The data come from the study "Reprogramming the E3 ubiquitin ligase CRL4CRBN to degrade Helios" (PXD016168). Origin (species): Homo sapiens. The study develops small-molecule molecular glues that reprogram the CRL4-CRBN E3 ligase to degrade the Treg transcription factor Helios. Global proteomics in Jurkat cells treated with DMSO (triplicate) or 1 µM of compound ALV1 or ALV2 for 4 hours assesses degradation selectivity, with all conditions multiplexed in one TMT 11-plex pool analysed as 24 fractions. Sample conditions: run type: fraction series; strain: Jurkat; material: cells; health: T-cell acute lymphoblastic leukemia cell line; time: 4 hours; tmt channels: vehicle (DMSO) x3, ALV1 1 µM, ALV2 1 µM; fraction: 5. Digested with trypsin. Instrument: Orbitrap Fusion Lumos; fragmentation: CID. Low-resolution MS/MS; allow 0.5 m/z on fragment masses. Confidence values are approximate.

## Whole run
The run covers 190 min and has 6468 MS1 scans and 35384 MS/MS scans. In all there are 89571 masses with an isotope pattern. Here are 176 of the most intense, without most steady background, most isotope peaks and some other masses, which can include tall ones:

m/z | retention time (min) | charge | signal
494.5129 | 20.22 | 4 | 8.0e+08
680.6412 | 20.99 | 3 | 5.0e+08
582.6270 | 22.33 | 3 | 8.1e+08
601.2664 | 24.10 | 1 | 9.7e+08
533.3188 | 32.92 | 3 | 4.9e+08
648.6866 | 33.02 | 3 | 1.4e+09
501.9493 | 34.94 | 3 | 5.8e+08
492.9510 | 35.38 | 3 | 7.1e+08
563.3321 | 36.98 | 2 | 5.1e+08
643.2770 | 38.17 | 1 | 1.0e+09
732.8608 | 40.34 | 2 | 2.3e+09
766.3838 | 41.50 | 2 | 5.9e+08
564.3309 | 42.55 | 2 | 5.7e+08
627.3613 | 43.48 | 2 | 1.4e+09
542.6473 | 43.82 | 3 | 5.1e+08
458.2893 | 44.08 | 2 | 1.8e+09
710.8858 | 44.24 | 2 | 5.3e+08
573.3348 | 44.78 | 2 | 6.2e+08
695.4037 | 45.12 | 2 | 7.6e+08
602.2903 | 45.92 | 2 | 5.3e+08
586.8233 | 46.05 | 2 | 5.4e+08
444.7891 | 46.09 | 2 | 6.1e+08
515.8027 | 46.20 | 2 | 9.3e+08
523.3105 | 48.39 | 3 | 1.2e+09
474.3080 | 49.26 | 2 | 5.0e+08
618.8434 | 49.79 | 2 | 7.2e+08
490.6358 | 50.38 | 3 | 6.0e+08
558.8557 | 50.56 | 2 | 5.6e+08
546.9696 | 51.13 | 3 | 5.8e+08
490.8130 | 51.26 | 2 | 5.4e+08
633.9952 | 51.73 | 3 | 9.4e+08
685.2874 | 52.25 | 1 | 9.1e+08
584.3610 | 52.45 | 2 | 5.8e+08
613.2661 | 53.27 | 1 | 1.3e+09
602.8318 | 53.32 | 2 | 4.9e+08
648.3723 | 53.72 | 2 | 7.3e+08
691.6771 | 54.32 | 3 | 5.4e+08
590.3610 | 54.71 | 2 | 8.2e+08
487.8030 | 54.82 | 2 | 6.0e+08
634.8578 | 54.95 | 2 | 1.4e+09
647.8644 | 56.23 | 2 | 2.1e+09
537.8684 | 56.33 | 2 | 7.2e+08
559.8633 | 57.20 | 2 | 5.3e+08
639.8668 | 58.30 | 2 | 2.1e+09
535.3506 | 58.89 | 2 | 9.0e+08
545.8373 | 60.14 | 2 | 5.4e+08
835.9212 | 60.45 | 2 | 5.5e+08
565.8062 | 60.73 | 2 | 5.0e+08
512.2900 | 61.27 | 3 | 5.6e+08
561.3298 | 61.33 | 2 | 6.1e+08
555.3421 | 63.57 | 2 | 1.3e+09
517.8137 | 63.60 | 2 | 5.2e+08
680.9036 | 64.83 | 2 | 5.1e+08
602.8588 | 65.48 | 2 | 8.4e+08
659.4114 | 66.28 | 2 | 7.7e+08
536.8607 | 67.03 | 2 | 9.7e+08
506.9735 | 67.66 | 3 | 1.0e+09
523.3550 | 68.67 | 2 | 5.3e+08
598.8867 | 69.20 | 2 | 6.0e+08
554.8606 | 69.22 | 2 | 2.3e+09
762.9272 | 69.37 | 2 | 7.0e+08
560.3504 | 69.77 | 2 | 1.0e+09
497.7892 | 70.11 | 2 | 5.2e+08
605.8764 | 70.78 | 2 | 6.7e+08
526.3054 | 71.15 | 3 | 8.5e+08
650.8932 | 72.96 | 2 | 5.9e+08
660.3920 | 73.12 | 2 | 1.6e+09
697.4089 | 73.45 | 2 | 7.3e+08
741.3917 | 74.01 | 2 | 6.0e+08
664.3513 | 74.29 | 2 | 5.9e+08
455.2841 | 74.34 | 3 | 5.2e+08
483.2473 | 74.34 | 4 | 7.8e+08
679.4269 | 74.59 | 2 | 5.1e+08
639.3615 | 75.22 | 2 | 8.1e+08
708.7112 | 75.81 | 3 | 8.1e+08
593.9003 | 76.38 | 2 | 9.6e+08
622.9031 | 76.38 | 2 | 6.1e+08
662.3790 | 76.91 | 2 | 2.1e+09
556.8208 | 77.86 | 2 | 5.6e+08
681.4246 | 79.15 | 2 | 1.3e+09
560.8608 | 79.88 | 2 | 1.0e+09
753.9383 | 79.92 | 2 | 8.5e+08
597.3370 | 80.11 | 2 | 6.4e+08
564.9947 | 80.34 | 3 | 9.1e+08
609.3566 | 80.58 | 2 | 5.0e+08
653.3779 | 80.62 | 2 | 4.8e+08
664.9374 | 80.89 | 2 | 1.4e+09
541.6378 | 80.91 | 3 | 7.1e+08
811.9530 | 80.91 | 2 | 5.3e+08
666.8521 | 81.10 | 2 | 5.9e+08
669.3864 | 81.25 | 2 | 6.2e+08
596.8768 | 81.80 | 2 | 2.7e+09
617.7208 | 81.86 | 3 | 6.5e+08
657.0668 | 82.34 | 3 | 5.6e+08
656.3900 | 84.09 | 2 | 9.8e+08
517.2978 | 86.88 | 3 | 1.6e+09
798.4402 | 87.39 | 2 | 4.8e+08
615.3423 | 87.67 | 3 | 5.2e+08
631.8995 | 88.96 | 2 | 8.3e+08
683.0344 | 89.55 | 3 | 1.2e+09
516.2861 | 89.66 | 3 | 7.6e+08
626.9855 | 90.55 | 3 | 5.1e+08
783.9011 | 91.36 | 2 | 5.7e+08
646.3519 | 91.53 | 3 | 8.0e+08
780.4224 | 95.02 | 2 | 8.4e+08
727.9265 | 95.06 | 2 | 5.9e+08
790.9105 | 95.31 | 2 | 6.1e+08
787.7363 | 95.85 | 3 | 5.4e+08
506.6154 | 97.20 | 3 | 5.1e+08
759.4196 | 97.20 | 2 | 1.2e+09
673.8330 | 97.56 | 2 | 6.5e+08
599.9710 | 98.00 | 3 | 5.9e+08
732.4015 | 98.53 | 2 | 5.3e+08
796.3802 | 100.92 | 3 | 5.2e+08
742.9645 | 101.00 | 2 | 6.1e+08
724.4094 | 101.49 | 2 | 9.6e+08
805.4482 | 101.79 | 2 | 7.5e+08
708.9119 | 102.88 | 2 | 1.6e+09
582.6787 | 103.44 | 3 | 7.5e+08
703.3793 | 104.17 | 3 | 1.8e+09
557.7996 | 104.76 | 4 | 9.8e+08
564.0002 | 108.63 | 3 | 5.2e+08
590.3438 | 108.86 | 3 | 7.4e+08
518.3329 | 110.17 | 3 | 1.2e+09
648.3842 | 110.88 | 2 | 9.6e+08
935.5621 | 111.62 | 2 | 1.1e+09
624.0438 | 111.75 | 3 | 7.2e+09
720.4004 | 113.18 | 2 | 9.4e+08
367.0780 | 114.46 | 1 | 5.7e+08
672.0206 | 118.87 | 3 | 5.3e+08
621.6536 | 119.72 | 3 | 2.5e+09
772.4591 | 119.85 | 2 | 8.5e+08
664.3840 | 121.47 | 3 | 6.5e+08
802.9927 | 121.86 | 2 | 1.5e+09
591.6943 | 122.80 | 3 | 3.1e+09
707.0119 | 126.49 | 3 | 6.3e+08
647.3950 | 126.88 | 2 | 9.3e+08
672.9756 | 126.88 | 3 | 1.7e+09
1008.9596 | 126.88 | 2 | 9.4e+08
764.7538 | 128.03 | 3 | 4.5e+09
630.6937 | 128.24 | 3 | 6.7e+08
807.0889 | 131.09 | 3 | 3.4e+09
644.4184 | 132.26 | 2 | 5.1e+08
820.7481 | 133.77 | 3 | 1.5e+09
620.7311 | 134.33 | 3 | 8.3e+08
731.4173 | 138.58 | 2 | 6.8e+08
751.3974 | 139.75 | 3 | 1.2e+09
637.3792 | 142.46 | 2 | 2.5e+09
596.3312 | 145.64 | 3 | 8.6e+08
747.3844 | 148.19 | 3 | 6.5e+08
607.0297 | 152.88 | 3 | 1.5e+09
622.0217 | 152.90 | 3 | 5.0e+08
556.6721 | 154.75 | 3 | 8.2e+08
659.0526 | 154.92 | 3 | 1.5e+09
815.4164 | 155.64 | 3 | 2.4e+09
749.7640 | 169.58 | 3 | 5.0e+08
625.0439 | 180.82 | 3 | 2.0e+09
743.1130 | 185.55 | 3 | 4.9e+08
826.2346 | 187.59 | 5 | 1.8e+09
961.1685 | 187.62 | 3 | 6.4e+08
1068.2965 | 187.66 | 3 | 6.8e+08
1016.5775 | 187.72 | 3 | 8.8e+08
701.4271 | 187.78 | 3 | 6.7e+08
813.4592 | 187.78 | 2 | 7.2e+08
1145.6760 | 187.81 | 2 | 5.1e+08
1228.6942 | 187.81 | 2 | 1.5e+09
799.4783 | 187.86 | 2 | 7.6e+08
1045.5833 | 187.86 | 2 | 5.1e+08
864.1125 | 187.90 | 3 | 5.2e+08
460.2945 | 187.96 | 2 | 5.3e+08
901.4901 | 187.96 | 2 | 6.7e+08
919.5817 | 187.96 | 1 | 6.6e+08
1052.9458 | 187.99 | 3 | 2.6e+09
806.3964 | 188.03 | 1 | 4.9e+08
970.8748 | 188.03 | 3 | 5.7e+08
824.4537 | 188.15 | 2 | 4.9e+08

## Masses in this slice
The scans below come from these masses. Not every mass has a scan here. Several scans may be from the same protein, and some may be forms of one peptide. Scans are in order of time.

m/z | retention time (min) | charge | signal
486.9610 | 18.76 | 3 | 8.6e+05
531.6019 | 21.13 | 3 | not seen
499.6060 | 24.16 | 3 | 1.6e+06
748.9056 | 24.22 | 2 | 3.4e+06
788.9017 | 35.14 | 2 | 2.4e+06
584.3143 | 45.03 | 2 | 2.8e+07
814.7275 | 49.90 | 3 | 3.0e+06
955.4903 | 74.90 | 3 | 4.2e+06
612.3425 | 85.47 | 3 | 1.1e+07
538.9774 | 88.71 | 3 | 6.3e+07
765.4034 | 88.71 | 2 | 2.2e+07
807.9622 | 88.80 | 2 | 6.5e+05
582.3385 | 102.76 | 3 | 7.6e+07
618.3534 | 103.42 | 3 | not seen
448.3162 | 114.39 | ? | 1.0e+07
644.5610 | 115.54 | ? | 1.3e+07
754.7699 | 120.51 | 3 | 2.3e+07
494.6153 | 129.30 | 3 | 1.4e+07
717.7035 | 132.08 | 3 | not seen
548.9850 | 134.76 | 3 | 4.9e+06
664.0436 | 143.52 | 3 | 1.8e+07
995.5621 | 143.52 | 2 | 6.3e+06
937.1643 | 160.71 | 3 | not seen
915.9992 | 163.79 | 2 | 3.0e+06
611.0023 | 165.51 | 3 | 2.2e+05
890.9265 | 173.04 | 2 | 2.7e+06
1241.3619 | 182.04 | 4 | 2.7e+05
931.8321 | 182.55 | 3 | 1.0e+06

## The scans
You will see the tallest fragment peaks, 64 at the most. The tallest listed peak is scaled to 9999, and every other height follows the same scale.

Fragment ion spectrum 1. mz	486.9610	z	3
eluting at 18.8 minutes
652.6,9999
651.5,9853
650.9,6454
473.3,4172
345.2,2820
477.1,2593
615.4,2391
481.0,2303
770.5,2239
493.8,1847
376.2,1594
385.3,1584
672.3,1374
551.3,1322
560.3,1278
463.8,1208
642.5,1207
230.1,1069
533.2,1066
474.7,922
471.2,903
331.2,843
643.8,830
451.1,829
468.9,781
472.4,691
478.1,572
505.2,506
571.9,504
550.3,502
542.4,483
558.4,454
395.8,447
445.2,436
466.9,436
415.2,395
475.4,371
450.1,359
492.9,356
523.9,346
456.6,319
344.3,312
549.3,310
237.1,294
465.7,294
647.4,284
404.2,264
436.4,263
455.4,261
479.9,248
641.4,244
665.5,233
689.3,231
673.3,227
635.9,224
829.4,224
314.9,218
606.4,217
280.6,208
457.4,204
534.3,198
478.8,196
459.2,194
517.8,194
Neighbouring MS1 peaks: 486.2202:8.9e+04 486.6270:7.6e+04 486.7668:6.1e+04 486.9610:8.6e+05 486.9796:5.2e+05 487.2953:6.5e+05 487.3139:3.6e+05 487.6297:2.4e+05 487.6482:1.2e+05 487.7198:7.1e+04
Possible sequences: {"(+229.16)-SSERPLSPK(+229.16)": "confident"}
From: Rho guanine nucleotide exchange factor 6 (ARHGEF6, Q15052)
Assigned peaks: [(376.2, "y1 +K(+229.16)"), (473.3, "y2 +P"), (560.3, "y3 +S"), (770.5, "y5 +PL"), (463.8, "y6++ +R"), (571.9, "y8++ +SE"), (404.2, "b2 +(+229.16)-SS"), (533.2, "b3 +E"), (689.3, "b4 +R"), (345.2, "b4++"), (493.8, "b7++ +PLS"), (672.3, "b4-NH3"), (505.2, "a3"), (481.0, "p-H2O+++"), (534.3, "b3 iso1"), (673.3, "b4-NH3 iso1")]

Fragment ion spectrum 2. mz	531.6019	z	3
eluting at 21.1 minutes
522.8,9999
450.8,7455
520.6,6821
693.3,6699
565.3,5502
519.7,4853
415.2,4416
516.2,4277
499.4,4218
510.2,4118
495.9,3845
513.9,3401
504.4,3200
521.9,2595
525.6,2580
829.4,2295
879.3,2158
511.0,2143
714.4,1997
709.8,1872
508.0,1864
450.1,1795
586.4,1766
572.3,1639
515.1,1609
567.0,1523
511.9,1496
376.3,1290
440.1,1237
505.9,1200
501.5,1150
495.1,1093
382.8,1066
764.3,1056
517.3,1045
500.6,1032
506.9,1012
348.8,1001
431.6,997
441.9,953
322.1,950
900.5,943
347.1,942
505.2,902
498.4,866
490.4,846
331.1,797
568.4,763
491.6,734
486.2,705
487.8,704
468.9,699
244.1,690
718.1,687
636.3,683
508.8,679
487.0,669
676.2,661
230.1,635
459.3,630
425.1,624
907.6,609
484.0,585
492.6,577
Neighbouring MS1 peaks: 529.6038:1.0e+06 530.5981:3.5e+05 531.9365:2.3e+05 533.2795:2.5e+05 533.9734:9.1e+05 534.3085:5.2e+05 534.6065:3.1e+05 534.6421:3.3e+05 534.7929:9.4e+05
Possible sequences: {"(+229.16)-VGLSQDAQDQM(+15.99)R": "confident"}
From: Serine/threonine-protein kinase LATS1 (LATS1, O95835)
Assigned peaks: [(322.1, "y2 +M(+15.99)R"), (450.1, "y3 +Q"), (565.3, "y4 +D"), (693.3, "y5 +Q"), (347.1, "y5++"), (764.3, "y6 +A"), (382.8, "y6++"), (879.3, "y7 +D"), (440.1, "y7++"), (504.4, "y8++ +Q"), (499.4, "b3 +(+229.16)-VGL"), (586.4, "b4 +S"), (714.4, "b5 +Q"), (829.4, "b6 +D"), (415.2, "b6++"), (900.5, "b7 +A"), (450.8, "b7++"), (572.3, "b9++ +QD"), (636.3, "b10++ +Q"), (709.8, "b11++ +M(+15.99)"), (676.2, "y5-NH3"), (568.4, "b4-H2O"), (441.9, "b7-H2O++"), (505.9, "b8-H2O++"), (525.6, "p-H2O+++"), (500.6, "b3 iso1")]

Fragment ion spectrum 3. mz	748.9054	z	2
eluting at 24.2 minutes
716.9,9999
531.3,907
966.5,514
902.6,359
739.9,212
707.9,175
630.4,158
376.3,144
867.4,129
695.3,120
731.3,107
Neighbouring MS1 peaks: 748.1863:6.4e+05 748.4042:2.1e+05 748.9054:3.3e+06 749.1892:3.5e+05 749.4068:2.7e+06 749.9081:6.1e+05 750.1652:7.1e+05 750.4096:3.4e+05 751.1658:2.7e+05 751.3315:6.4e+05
Possible sequences: {"(+229.16)-EGDVTSGM(+15.99)VK(+229.16)": "probable"}
From: Zinc finger RNA-binding protein (ZFR, Q96KR1)
Assigned peaks: [(376.3, "y1 +K(+229.16)"), (966.5, "y7"), (531.3, "b3 +(+229.16)-EGD"), (630.4, "b4 +V"), (731.3, "b5 +T"), (739.9, "p-H2O++")]

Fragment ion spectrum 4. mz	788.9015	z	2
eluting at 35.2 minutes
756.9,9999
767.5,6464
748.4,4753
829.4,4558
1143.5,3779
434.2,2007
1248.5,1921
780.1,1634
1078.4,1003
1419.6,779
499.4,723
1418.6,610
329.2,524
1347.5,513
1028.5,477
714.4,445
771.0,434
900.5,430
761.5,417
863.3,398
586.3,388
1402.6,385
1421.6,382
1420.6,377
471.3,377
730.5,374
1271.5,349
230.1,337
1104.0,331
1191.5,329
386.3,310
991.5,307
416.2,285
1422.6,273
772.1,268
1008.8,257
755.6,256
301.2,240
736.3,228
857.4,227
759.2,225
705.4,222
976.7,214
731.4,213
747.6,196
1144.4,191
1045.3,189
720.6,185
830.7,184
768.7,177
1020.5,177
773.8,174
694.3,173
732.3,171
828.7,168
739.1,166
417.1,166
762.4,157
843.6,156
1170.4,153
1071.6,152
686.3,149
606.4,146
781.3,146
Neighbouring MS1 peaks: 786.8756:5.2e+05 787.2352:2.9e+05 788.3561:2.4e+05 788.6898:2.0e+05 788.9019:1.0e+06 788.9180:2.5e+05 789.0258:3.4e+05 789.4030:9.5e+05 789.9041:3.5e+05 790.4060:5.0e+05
Compared with scan 2, this peptide measures about 16.00 Da lighter. Shared peaks include scan 2's b3, b4, b5, b6 and b7. Shifted by that mass: that scan's y3 to 434.2, y6 to 748.4, y7 to 863.3.
Possible sequences: {"(+229.16)-VGLSQDAQDQMR": "confident"}
From: Serine/threonine-protein kinase LATS1 (LATS1, O95835)
Assigned peaks: [(434.2, "y3 +QMR"), (748.4, "y6 +AQD"), (863.3, "y7 +D"), (991.5, "y8 +Q"), (1078.4, "y9 +S"), (1191.5, "y10 +L"), (1248.5, "y11 +G"), (329.2, "b1 +(+229.16)-V"), (386.3, "b2 +G"), (499.4, "b3 +L"), (586.3, "b4 +S"), (714.4, "b5 +Q"), (829.4, "b6 +D"), (900.5, "b7 +A"), (1028.5, "b8 +Q"), (1143.5, "b9 +D"), (1271.5, "b10 +Q"), (1402.6, "b11 +M"), (416.2, "y3-H2O"), (301.2, "a1"), (471.3, "a3"), (780.1, "p-H2O++"), (1144.4, "b9 iso1")]

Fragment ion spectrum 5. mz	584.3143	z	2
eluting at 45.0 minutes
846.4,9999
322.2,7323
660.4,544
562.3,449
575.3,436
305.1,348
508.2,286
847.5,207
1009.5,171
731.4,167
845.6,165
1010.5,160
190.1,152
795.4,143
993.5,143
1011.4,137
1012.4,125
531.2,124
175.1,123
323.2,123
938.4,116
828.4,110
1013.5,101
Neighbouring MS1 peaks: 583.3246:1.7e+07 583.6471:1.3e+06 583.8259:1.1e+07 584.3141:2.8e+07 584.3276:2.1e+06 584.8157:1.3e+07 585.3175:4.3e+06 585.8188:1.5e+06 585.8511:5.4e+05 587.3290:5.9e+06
Possible sequences: {"(+229.16)-SLTEADFR": "confident"}
From: Vacuolar protein sorting-associated protein 4B (VPS4B, O75351)
Assigned peaks: [(175.1, "y1 +R"), (322.2, "y2 +F"), (508.2, "y4 +AD"), (660.4, "b4"), (731.4, "b5 +A"), (846.4, "b6 +D"), (993.5, "b7 +F"), (305.1, "y2-NH3"), (828.4, "b6-H2O"), (575.3, "p-H2O++"), (847.5, "b6 iso1")]

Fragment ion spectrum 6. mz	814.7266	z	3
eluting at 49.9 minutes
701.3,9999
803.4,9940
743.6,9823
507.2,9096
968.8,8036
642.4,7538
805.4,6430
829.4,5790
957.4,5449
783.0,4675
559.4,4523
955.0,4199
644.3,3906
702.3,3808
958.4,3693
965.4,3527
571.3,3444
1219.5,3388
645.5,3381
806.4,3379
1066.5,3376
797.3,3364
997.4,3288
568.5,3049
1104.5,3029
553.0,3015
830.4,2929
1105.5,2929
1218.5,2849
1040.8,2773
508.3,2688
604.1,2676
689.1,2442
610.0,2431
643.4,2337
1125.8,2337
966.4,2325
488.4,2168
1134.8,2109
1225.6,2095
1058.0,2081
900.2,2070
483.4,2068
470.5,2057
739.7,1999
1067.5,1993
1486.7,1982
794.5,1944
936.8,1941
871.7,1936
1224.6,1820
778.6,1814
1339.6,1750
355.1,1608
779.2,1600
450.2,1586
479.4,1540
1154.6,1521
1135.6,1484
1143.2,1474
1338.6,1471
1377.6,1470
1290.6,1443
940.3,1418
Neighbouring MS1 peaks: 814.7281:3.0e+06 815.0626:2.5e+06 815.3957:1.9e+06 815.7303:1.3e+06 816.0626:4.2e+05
Possible sequences: {"(+229.16)-VIEAYC(+57.02)TSANFQQGHGSSTR": "confident"}
From: Rho guanine nucleotide exchange factor 6 (ARHGEF6, Q15052)
Assigned peaks: [(450.2, "y4"), (507.2, "y5 +G"), (644.3, "y6 +H"), (701.3, "y7 +G"), (829.4, "y8 +Q"), (957.4, "y9 +Q"), (479.4, "y9++"), (1104.5, "y10 +F"), (553.0, "y10++"), (1218.5, "y11 +N"), (610.0, "y11++"), (689.1, "y13++ +SA"), (739.7, "y14++ +T"), (936.8, "y17++ +AYC(+57.02)"), (571.3, "b3 +(+229.16)-VIE"), (642.4, "b4 +A"), (805.4, "b5 +Y"), (965.4, "b6 +C(+57.02)"), (483.4, "b6++"), (1066.5, "b7 +T"), (1224.6, "b9 +SA"), (1338.6, "b10 +N"), (743.6, "b11++ +F"), (871.7, "b13++ +QQ"), (900.2, "b14++ +G"), (968.8, "b15++ +H"), (997.4, "b16++ +G"), (1040.8, "b17++ +S"), (1134.8, "b19++ +ST"), (940.3, "y9-NH3"), (508.3, "y5 iso1"), (643.4, "b4 iso1"), (702.3, "y7 iso1"), (806.4, "b5 iso1"), (830.4, "y8 iso1"), (958.4, "y9 iso1"), (966.4, "b6 iso1"), (1067.5, "b7 iso1")]

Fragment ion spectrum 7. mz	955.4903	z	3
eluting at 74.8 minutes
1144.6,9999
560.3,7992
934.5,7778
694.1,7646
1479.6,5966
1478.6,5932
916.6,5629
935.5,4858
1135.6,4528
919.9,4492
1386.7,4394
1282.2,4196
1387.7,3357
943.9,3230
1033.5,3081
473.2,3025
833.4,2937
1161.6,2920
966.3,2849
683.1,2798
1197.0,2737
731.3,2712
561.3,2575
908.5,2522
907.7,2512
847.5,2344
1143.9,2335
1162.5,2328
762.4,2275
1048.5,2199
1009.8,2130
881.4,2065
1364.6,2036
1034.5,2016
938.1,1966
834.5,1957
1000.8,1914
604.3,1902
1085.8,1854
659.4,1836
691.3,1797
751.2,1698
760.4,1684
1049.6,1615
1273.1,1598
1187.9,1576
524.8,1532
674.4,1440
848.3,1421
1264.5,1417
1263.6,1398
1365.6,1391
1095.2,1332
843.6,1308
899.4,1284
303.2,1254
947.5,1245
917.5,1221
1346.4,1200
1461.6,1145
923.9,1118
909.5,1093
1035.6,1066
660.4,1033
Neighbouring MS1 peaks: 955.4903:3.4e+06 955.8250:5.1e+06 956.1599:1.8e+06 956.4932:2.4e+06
Possible sequences: {"(+229.16)-SSSLSAANTSQTNPQGAVSSTVSGLQR": "confident"}
From: Rho guanine nucleotide exchange factor 6 (ARHGEF6, Q15052)
Assigned peaks: [(303.2, "y2 +QR"), (473.2, "y4 +GL"), (560.3, "y5 +S"), (659.4, "y6 +V"), (760.4, "y7 +T"), (847.5, "y8 +S"), (934.5, "y9 +S"), (1033.5, "y10 +V"), (1161.6, "y12 +GA"), (1386.7, "y14 +PQ"), (694.1, "y14++"), (751.2, "y15++ +N"), (604.3, "b4"), (691.3, "b5 +S"), (762.4, "b6 +A"), (833.4, "b7 +A"), (947.5, "b8 +N"), (1048.5, "b9 +T"), (1135.6, "b10 +S"), (1263.6, "b11 +Q"), (1364.6, "b12 +T"), (1478.6, "b13 +N"), (881.4, "b16++ +PQG"), (916.6, "b17++ +A"), (966.3, "b18++ +V"), (1197.0, "b23++"), (1461.6, "b13-NH3"), (843.6, "b15-H2O++"), (561.3, "y5 iso1"), (660.4, "y6 iso1"), (834.5, "b7 iso1"), (848.3, "y8 iso1"), (935.5, "y9 iso1"), (1034.5, "y10 iso1"), (1049.6, "b9 iso1"), (1162.5, "y12 iso1"), (1365.6, "b12 iso1"), (1387.7, "y14 iso1"), (1479.6, "b13 iso1")]

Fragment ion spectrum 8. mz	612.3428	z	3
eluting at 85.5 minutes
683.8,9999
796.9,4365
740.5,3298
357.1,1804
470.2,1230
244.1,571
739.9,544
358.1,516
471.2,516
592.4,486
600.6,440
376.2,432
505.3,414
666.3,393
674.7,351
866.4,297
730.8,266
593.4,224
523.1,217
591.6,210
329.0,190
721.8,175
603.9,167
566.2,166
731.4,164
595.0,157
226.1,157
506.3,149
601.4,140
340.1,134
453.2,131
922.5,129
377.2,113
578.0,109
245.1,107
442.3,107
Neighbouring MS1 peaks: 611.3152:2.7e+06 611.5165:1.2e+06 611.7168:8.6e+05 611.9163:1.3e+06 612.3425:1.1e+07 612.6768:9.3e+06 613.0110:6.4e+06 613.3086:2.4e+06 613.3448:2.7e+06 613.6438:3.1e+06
Possible sequences: {"NELLPSHPLELSEK(+229.16)": "confident"}
From: Proteasome maturation protein (POMP, Q9Y244)
Assigned peaks: [(376.2, "y1 +K(+229.16)"), (505.3, "y2 +E"), (592.4, "y3 +S"), (591.6, "y8++"), (683.8, "y10++ +PS"), (739.9, "y11++ +L"), (796.9, "y12++ +L"), (244.1, "b2 +NE"), (357.1, "b3 +L"), (470.2, "b4 +L"), (358.1, "b3 iso1"), (377.2, "y1 iso1"), (471.2, "b4 iso1"), (506.3, "y2 iso1"), (593.4, "y3 iso1")]

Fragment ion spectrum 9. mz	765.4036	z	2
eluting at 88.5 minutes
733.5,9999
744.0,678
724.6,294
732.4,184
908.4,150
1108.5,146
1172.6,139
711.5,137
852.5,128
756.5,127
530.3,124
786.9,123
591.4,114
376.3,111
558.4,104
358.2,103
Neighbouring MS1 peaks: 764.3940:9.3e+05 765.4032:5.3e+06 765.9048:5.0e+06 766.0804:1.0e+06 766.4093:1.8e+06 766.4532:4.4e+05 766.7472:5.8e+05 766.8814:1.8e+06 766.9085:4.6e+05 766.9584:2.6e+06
Possible sequences: {"(+229.16)-QTVM(+15.99)FSATFPR": "probable"}
From: Probable ATP-dependent RNA helicase DDX46 (DDX46, Q7L014)
Assigned peaks: [(358.2, "b1 +(+229.16)-Q"), (558.4, "b3 +TV"), (852.5, "b5 +M(+15.99)F"), (530.3, "a3")]

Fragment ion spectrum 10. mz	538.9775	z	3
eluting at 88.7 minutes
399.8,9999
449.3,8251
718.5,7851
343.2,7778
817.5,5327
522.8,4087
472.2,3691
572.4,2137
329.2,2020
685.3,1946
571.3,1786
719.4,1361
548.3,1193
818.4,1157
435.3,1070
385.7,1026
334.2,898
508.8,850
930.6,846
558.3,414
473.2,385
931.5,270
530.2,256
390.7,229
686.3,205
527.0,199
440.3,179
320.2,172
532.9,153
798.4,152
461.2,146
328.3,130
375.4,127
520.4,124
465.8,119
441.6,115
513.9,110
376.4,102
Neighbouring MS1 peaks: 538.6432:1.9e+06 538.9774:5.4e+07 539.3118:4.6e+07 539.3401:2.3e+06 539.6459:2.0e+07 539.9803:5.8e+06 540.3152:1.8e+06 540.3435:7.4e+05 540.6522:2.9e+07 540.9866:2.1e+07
Possible sequences: {"(+229.16)-SSGSHLVFVPSLR": "confident"}
From: DNA polymerase alpha subunit B (POLA2, Q14181)
Assigned peaks: [(472.2, "y4"), (571.3, "y5 +V"), (718.5, "y6 +F"), (817.5, "y7 +V"), (930.6, "y8 +L"), (385.7, "y10+++ +SH"), (461.2, "b3 +(+229.16)-SSG"), (548.3, "b4 +S"), (685.3, "b5 +H"), (343.2, "b5++"), (798.4, "b6 +L"), (399.8, "b6++"), (449.3, "b7++ +V"), (522.8, "b8++ +F"), (572.4, "b9++ +V"), (530.2, "b4-H2O"), (334.2, "b5-H2O++"), (390.7, "b6-H2O++"), (473.2, "y4 iso1"), (686.3, "b5 iso1"), (719.4, "y6 iso1"), (818.4, "y7 iso1"), (931.5, "y8 iso1")]

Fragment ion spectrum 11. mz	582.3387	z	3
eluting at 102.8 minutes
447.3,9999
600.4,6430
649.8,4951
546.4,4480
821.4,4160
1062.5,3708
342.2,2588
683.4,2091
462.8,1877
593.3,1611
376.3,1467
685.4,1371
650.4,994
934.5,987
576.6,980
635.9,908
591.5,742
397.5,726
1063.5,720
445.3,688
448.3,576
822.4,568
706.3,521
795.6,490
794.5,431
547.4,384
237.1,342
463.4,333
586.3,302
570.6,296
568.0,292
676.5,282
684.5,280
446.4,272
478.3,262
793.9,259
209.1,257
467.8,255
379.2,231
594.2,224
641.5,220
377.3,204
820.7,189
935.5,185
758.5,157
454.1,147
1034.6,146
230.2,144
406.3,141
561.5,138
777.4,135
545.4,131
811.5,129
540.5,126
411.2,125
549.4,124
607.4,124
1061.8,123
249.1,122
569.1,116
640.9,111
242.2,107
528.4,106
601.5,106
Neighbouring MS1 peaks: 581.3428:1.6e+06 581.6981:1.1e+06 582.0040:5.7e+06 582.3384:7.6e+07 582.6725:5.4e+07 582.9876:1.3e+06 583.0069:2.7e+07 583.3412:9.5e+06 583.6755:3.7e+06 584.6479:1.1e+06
Possible sequences: {"(+229.16)-FTDLDLQHVAK(+229.16)": "confident"}
From: Peroxisomal ATPase PEX1 (PEX1, O43933)
Assigned peaks: [(376.3, "y1 +K(+229.16)"), (447.3, "y2 +A"), (546.4, "y3 +V"), (683.4, "y4 +H"), (342.2, "y4++"), (811.5, "y5 +Q"), (462.8, "y6++ +L"), (377.3, "b1 +(+229.16)-F"), (478.3, "b2 +T"), (593.3, "b3 +D"), (706.3, "b4 +L"), (821.4, "b5 +D"), (934.5, "b6 +L"), (467.8, "b6++"), (1062.5, "b7 +Q"), (600.4, "b8++ +H"), (649.8, "b9++ +V"), (794.5, "y5-NH3"), (568.0, "y8-H2O++"), (576.6, "p-H2O+++"), (448.3, "y2 iso1"), (547.4, "y3 iso1"), (594.2, "b3 iso1"), (684.5, "y4 iso1"), (822.4, "b5 iso1"), (935.5, "b6 iso1"), (1063.5, "b7 iso1")]

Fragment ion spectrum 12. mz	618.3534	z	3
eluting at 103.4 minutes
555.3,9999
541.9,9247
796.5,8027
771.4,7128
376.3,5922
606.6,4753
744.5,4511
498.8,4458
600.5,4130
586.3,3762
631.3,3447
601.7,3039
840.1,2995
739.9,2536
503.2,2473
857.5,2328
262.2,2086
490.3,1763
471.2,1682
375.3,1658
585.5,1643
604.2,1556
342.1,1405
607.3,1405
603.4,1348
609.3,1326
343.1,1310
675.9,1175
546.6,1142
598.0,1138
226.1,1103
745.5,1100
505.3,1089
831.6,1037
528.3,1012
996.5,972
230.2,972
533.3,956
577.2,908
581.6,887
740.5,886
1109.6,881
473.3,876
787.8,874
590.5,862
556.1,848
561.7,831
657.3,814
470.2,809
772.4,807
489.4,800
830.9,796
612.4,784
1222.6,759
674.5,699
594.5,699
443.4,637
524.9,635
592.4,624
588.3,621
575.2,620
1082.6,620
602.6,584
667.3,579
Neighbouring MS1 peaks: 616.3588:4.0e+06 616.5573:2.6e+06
Possible sequences: {"(+229.16)-LGQENPQLLQQISR": "confident"}
From: UV excision repair protein RAD23 homolog A (RAD23A, P54725)
Assigned peaks: [(262.2, "y2 +SR"), (375.3, "y3 +I"), (503.2, "y4 +Q"), (631.3, "y5 +Q"), (744.5, "y6 +L"), (857.5, "y7 +L"), (1082.6, "y9 +PQ"), (541.9, "y9++"), (528.3, "b3 +(+229.16)-LGQ"), (657.3, "b4 +E"), (771.4, "b5 +N"), (996.5, "b7 +PQ"), (498.8, "b7++"), (1109.6, "b8 +L"), (555.3, "b8++"), (1222.6, "b9 +L"), (675.9, "b10++ +Q"), (739.9, "b11++ +Q"), (796.5, "b12++ +I"), (840.1, "b13++ +S"), (830.9, "b13-H2O++"), (745.5, "y6 iso1"), (772.4, "b5 iso1")]

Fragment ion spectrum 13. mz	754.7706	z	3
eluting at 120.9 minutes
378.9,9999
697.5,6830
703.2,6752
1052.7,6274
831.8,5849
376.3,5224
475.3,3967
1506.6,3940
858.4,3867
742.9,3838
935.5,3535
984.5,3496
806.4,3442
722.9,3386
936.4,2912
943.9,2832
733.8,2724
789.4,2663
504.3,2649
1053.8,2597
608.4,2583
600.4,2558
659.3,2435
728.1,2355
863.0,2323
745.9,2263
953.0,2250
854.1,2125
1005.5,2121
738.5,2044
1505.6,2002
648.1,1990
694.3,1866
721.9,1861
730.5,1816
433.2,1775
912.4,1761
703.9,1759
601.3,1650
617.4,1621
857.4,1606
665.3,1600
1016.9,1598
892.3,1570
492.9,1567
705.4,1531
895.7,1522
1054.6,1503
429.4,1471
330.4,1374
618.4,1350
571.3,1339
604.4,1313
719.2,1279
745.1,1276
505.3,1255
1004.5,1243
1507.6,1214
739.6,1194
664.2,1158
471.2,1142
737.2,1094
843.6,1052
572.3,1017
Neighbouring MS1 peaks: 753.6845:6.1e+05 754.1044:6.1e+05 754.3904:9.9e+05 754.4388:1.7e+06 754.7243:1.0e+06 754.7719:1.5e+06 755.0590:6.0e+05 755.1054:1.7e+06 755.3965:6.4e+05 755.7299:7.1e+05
Possible sequences: {"(+229.16)-IEELGSELK(+229.16)EHYK(+229.16)": "possible"}
From: DNA polymerase alpha subunit B (POLA2, Q14181), if the peptide is right
Assigned peaks: [(376.3, "y1 +K(+229.16)"), (703.2, "y7++"), (831.8, "y10++ +LGS"), (858.4, "b6"), (863.0, "b11++"), (943.9, "b12++ +Y"), (659.3, "y3-NH3")]

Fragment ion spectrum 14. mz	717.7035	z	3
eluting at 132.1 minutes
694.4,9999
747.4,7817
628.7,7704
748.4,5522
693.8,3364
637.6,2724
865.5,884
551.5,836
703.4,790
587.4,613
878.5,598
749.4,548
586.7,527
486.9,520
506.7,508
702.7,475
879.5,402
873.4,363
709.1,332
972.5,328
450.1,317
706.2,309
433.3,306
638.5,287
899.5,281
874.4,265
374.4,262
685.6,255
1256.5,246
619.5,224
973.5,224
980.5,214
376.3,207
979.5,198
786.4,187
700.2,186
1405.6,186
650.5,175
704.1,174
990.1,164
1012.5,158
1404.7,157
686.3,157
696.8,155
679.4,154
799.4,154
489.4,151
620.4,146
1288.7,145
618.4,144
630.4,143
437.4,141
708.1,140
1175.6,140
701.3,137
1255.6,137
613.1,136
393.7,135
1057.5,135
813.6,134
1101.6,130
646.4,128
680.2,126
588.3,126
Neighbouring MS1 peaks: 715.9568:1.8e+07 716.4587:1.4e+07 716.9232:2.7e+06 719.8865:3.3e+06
Possible sequences: {"(+229.16)-QDTEGLVEATMPPGVQLH": "confident"}
From: Lysosomal phospholipase A and acyltransferase (PLA2G15, Q8NCC3)
Assigned peaks: [(747.4, "y7"), (374.4, "y7++"), (878.5, "y8 +M"), (979.5, "y9 +T"), (703.4, "b4"), (873.4, "b6 +GL"), (972.5, "b7 +V"), (551.5, "b8++ +E"), (586.7, "b9++ +A"), (637.6, "b10++ +T"), (1404.7, "b11 +M"), (693.8, "b11-H2O++"), (879.5, "y8 iso1"), (973.5, "b7 iso1")]

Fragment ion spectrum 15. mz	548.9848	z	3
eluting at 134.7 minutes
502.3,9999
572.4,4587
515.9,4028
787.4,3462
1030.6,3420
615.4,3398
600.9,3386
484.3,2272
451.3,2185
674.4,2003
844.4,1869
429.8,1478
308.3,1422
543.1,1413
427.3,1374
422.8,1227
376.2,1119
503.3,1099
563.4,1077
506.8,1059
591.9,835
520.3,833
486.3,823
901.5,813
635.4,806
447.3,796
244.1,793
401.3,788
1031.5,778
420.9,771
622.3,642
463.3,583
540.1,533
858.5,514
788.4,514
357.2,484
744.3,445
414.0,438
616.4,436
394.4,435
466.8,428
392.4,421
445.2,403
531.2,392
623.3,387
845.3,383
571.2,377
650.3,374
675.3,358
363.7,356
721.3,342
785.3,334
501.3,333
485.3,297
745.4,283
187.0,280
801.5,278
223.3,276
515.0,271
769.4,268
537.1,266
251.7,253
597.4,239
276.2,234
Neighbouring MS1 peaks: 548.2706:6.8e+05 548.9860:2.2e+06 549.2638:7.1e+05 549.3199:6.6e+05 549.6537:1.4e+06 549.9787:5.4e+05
Possible sequences: none found

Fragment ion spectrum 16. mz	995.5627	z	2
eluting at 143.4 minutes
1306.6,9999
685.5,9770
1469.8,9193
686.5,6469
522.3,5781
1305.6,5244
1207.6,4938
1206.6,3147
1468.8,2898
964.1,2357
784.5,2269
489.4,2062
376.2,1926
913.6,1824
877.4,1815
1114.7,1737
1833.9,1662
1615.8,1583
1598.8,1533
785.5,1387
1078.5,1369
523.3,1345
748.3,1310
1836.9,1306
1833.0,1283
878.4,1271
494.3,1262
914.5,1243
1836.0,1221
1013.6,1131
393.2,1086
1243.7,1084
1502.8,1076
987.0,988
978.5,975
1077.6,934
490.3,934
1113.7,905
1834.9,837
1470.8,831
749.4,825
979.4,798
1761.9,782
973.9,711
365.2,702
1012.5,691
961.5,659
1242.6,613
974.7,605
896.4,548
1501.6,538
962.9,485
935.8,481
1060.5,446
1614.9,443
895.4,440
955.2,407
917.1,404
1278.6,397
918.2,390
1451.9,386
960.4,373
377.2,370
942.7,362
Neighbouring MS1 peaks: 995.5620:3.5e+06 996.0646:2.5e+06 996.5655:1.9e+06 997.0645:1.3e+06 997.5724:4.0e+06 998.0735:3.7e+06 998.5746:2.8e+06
Possible sequences: {"(+229.16)-YEPEETVEVPVLK(+229.16)": "confident"}
From: Protein Spindly (SPDL1, Q96EA4)
Assigned peaks: [(376.2, "y1 +K(+229.16)"), (489.4, "y2 +L"), (685.5, "y4 +PV"), (784.5, "y5 +V"), (913.6, "y6 +E"), (1012.5, "y7 +V"), (1113.7, "y8 +T"), (1242.6, "y9 +E"), (1468.8, "y11 +PE"), (393.2, "b1 +(+229.16)-Y"), (522.3, "b2 +E"), (748.3, "b4 +PE"), (877.4, "b5 +E"), (978.5, "b6 +T"), (1077.6, "b7 +V"), (1206.6, "b8 +E"), (1305.6, "b9 +V"), (1501.6, "b11 +PV"), (1614.9, "b12 +L"), (896.4, "y6-NH3"), (1451.9, "y11-NH3"), (960.4, "b6-H2O"), (961.5, "b6-NH3"), (1060.5, "b7-NH3"), (365.2, "a1"), (494.3, "a2"), (377.2, "y1 iso1"), (523.3, "b2 iso1"), (749.4, "b4 iso1"), (785.5, "y5 iso1"), (878.4, "b5 iso1"), (914.5, "y6 iso1")]

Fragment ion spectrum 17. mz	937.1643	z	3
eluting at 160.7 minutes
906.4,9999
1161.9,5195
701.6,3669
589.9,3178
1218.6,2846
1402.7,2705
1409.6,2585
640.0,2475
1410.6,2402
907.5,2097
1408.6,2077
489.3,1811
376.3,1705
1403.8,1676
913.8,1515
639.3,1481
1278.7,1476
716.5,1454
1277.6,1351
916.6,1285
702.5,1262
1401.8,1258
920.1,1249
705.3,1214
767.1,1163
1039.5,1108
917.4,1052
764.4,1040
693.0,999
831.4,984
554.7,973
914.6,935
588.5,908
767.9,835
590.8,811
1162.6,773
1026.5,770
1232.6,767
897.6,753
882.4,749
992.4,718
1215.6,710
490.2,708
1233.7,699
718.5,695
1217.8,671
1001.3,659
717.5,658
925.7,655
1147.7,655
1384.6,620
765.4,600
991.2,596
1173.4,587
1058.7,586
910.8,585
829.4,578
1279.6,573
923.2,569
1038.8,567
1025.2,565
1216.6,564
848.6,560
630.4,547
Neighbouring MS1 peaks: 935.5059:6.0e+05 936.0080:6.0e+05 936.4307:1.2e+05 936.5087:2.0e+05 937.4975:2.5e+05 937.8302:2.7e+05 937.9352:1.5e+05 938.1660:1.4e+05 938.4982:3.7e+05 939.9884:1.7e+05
Possible sequences: {"(+229.16)-STSDGSPVM(+15.99)AVMPGTTDTIQVLK(+229.16)": "probable"}
From: Endoribonuclease Dicer (DICER1, Q9UPY3)
Assigned peaks: [(376.3, "y1 +K(+229.16)"), (489.3, "y2 +L"), (588.5, "y3 +V"), (716.5, "y4 +Q"), (1401.8, "y11"), (701.6, "y11++"), (767.1, "y12++ +M"), (925.7, "y15++ +M(+15.99)AV"), (764.4, "b6"), (589.9, "b10++"), (1277.6, "b11 +V"), (639.3, "b11++"), (1408.6, "b12 +M"), (705.3, "b12++"), (1217.8, "b22++"), (916.6, "y15-H2O++"), (630.4, "b11-H2O++"), (490.2, "y2 iso1"), (717.5, "y4 iso1"), (765.4, "b6 iso1")]

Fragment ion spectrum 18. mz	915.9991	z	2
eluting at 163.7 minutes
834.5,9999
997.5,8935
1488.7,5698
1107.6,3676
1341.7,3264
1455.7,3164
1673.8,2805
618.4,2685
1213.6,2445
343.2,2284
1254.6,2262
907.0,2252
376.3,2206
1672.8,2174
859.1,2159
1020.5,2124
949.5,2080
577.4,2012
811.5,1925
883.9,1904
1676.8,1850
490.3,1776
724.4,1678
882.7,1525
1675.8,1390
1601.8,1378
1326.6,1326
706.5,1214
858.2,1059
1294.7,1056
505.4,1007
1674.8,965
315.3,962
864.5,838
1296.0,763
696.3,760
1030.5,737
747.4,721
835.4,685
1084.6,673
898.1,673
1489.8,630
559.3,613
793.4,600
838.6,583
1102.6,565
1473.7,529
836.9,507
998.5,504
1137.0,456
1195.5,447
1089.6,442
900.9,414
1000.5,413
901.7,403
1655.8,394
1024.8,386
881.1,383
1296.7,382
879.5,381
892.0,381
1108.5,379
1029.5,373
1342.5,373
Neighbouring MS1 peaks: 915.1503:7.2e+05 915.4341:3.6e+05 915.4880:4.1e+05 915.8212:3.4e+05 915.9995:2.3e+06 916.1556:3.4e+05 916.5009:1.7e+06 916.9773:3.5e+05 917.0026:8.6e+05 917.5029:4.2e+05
Possible sequences: {"(+229.16)-IFSFSADSELEK(+229.16)": "confident"}
From: Arf-GAP with Rho-GAP domain, ANK repeat and PH domain-containing protein 1 (ARAP1, Q96P48)
Assigned peaks: [(376.3, "y1 +K(+229.16)"), (505.4, "y2 +E"), (618.4, "y3 +L"), (747.4, "y4 +E"), (834.5, "y5 +S"), (949.5, "y6 +D"), (1020.5, "y7 +A"), (1107.6, "y8 +S"), (1254.6, "y9 +F"), (1341.7, "y10 +S"), (1488.7, "y11 +F"), (343.2, "b1 +(+229.16)-I"), (490.3, "b2 +F"), (577.4, "b3 +S"), (724.4, "b4 +F"), (811.5, "b5 +S"), (997.5, "b7 +AD"), (1084.6, "b8 +S"), (1213.6, "b9 +E"), (1326.6, "b10 +L"), (1455.7, "b11 +E"), (1089.6, "y8-H2O"), (559.3, "b3-H2O"), (706.5, "b4-H2O"), (793.4, "b5-H2O"), (864.5, "b6-H2O"), (1195.5, "b9-H2O"), (315.3, "a1"), (696.3, "a4"), (907.0, "p-H2O++"), (835.4, "y5 iso1"), (998.5, "b7 iso1"), (1108.5, "y8 iso1"), (1342.5, "y10 iso1"), (1489.8, "y11 iso1")]

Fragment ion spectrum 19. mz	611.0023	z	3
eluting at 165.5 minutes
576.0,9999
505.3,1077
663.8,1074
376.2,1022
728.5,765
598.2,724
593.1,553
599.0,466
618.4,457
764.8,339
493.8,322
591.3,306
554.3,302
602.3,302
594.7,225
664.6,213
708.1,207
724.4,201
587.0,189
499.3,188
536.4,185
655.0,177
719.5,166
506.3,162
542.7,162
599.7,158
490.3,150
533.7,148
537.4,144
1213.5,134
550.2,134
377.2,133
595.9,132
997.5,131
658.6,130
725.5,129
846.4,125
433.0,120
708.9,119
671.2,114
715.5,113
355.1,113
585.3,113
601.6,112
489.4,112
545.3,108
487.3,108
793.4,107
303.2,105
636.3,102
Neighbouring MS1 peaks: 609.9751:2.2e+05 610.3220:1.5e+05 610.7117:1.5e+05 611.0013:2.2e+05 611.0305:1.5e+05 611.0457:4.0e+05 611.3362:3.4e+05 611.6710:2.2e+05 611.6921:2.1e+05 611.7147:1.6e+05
The same neutral mass as scan 18, in a different charge state, but 2 min later. Shared peaks include scan 18's b4, y1, y2 and y3.
Possible sequences: {"(+229.16)-IFSFSADSELEK(+229.16)": "probable"}
From: Arf-GAP with Rho-GAP domain, ANK repeat and PH domain-containing protein 1 (ARAP1, Q96P48)
Assigned peaks: [(376.2, "y1 +K(+229.16)"), (505.3, "y2 +E"), (618.4, "y3 +L"), (554.3, "y8++"), (724.4, "b4"), (663.8, "b10++"), (728.5, "b11++ +E"), (598.2, "b9-H2O++"), (377.2, "y1 iso1"), (506.3, "y2 iso1")]

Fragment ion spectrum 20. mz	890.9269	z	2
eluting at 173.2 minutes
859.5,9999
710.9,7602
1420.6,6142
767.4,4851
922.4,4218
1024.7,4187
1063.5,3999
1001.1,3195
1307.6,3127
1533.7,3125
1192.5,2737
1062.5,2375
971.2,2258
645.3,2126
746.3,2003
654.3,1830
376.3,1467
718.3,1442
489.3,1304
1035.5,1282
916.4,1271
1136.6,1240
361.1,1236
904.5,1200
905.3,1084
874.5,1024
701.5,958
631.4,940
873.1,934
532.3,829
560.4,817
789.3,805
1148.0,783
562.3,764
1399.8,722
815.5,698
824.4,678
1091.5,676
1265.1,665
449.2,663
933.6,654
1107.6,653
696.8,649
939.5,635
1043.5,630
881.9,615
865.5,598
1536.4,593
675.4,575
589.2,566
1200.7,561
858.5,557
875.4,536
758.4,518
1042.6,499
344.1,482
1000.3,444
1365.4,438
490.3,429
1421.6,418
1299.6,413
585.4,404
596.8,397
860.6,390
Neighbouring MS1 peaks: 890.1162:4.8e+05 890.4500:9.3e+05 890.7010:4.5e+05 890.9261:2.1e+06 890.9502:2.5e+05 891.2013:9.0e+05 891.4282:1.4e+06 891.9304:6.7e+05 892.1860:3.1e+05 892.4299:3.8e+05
Possible sequences: {"(+229.16)-GNDETIGFEDILND": "confident"}
From: Proteasome maturation protein (POMP, Q9Y244)
Assigned peaks: [(361.1, "y3 +LND"), (589.2, "y5 +DI"), (718.3, "y6 +E"), (865.5, "y7 +F"), (922.4, "y8 +G"), (1035.5, "y9 +I"), (1136.6, "y10 +T"), (645.3, "b4"), (746.3, "b5 +T"), (859.5, "b6 +I"), (916.4, "b7 +G"), (1063.5, "b8 +F"), (1192.5, "b9 +E"), (1307.6, "b10 +D"), (1420.6, "b11 +I"), (1533.7, "b12 +L"), (344.1, "y3-NH3"), (904.5, "y8-H2O"), (881.9, "p-H2O++"), (860.6, "b6 iso1"), (1421.6, "b11 iso1")]

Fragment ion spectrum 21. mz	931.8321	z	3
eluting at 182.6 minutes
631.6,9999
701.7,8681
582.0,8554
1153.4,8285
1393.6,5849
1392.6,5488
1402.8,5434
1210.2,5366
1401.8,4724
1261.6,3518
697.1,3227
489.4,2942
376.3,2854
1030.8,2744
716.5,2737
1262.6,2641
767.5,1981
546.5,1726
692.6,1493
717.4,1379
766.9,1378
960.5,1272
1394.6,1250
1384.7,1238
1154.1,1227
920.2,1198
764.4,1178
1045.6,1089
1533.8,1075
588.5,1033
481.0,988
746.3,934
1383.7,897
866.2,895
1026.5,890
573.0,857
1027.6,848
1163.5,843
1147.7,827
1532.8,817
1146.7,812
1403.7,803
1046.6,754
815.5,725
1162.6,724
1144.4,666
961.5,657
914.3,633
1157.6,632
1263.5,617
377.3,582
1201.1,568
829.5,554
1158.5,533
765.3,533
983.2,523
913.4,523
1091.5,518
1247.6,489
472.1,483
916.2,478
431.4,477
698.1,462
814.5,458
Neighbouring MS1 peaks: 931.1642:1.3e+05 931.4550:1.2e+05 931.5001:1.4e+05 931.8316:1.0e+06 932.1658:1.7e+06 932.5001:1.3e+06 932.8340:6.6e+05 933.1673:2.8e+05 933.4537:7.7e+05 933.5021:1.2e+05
Against scan 17, the neutral mass is about 16.00 Da lighter. Recurring here: scan 17's b6, y1, y2, y3, y4, y11, y11++ and y12++. Shifted by that mass, divided by the ion's charge: that scan's b10++ to 582.0, b11 to 1261.6, b11++ to 631.6, b12 to 1392.6, b12++ to 697.1.
Possible sequences: {"(+229.16)-STSDGSPVMAVMPGTTDTIQVLK(+229.16)": "confident"}
From: Endoribonuclease Dicer (DICER1, Q9UPY3)
Assigned peaks: [(376.3, "y1 +K(+229.16)"), (489.4, "y2 +L"), (588.5, "y3 +V"), (716.5, "y4 +Q"), (829.5, "y5 +I"), (1045.6, "y7 +DT"), (1146.7, "y8 +T"), (1247.6, "y9 +T"), (1401.8, "y11 +PG"), (701.7, "y11++"), (1532.8, "y12 +M"), (766.9, "y12++"), (764.4, "b6"), (960.5, "b8 +PV"), (481.0, "b8++"), (1091.5, "b9 +M"), (546.5, "b9++"), (1162.6, "b10 +A"), (582.0, "b10++"), (1261.6, "b11 +V"), (631.6, "b11++"), (1392.6, "b12 +M"), (697.1, "b12++"), (983.2, "b18++"), (1153.4, "b21++ +IQV"), (1383.7, "y11-H2O"), (692.6, "y11-H2O++"), (746.3, "b6-H2O"), (815.5, "b15-H2O++"), (866.2, "b16-H2O++"), (377.3, "y1 iso1"), (717.4, "y4 iso1"), (765.3, "b6 iso1"), (961.5, "b8 iso1"), (1046.6, "y7 iso1"), (1262.6, "b11 iso1"), (1393.6, "b12 iso1")]

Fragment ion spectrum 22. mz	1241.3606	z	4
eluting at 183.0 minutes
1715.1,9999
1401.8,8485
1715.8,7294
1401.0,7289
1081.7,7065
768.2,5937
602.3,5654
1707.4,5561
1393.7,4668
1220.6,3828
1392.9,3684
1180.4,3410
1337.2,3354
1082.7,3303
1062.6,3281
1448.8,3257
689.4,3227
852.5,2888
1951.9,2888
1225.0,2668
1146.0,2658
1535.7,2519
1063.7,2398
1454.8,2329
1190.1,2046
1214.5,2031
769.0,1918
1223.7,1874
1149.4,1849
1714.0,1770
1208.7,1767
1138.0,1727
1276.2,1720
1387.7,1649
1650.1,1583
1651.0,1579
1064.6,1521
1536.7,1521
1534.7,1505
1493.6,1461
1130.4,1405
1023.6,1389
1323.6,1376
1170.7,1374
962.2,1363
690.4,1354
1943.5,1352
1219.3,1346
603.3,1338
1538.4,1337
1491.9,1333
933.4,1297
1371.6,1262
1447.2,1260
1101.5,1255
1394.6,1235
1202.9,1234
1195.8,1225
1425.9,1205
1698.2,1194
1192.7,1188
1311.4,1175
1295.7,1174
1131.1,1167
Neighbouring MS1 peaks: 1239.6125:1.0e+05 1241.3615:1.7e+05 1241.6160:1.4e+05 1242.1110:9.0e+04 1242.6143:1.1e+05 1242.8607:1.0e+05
Possible sequences: none found

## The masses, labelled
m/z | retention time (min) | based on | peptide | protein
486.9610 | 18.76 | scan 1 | (+229.16)-SSERPLSPK(+229.16) | ARHGEF6
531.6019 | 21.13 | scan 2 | (+229.16)-VGLSQDAQDQM(+15.99)R | LATS1
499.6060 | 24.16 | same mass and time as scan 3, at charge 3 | (+229.16)-EGDVTSGM(+15.99)VK(+229.16) | ZFR
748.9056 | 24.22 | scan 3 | (+229.16)-EGDVTSGM(+15.99)VK(+229.16) | ZFR
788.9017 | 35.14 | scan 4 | (+229.16)-VGLSQDAQDQMR | LATS1
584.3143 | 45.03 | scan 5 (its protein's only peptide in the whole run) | (+229.16)-SLTEADFR | VPS4B (rests on one peptide)
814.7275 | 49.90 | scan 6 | (+229.16)-VIEAYC(+57.02)TSANFQQGHGSSTR | ARHGEF6
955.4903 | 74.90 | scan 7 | (+229.16)-SSSLSAANTSQTNPQGAVSSTVSGLQR | ARHGEF6
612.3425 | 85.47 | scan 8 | NELLPSHPLELSEK(+229.16) | POMP
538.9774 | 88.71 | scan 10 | (+229.16)-SSGSHLVFVPSLR | POLA2
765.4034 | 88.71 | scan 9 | (+229.16)-QTVM(+15.99)FSATFPR | DDX46
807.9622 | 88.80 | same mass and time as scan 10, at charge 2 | (+229.16)-SSGSHLVFVPSLR | POLA2
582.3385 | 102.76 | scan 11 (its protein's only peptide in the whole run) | (+229.16)-FTDLDLQHVAK(+229.16) | PEX1 (rests on one peptide)
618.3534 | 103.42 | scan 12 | (+229.16)-LGQENPQLLQQISR | RAD23A
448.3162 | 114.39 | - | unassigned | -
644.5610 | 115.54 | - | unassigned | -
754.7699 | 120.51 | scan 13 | (+229.16)-IEELGSELK(+229.16)EHYK(+229.16) (uncertain) | POLA2, if the peptide is right
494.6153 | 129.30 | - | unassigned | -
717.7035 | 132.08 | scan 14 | (+229.16)-QDTEGLVEATMPPGVQLH | PLA2G15
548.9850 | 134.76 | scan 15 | unassigned | -
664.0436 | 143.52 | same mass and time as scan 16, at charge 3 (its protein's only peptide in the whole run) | (+229.16)-YEPEETVEVPVLK(+229.16) | SPDL1 (rests on one peptide)
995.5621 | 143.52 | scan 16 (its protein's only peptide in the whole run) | (+229.16)-YEPEETVEVPVLK(+229.16) | SPDL1 (rests on one peptide)
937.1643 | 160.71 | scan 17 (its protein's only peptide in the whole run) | (+229.16)-STSDGSPVM(+15.99)AVMPGTTDTIQVLK(+229.16) | DICER1 (rests on one peptide)
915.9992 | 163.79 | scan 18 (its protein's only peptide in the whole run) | (+229.16)-IFSFSADSELEK(+229.16) | ARAP1 (rests on one peptide)
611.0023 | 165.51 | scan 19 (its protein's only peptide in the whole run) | (+229.16)-IFSFSADSELEK(+229.16) | ARAP1 (rests on one peptide)
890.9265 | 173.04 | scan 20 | (+229.16)-GNDETIGFEDILND | POMP
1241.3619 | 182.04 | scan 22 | unassigned | -
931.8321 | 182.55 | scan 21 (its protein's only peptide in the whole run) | (+229.16)-STSDGSPVMAVMPGTTDTIQVLK(+229.16) | DICER1 (rests on one peptide)

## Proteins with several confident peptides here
- Scans 1, 6 and 7: 3 peptides of Rho guanine nucleotide exchange factor 6 (ARHGEF6, Q15052). These scans cover residues 122-148, 219-227 and 662-681 of its 776 residues.
- Scans 8 and 20: 2 peptides of Proteasome maturation protein (POMP, Q9Y244). These scans cover residues 40-53 and 107-120 of its 141 residues.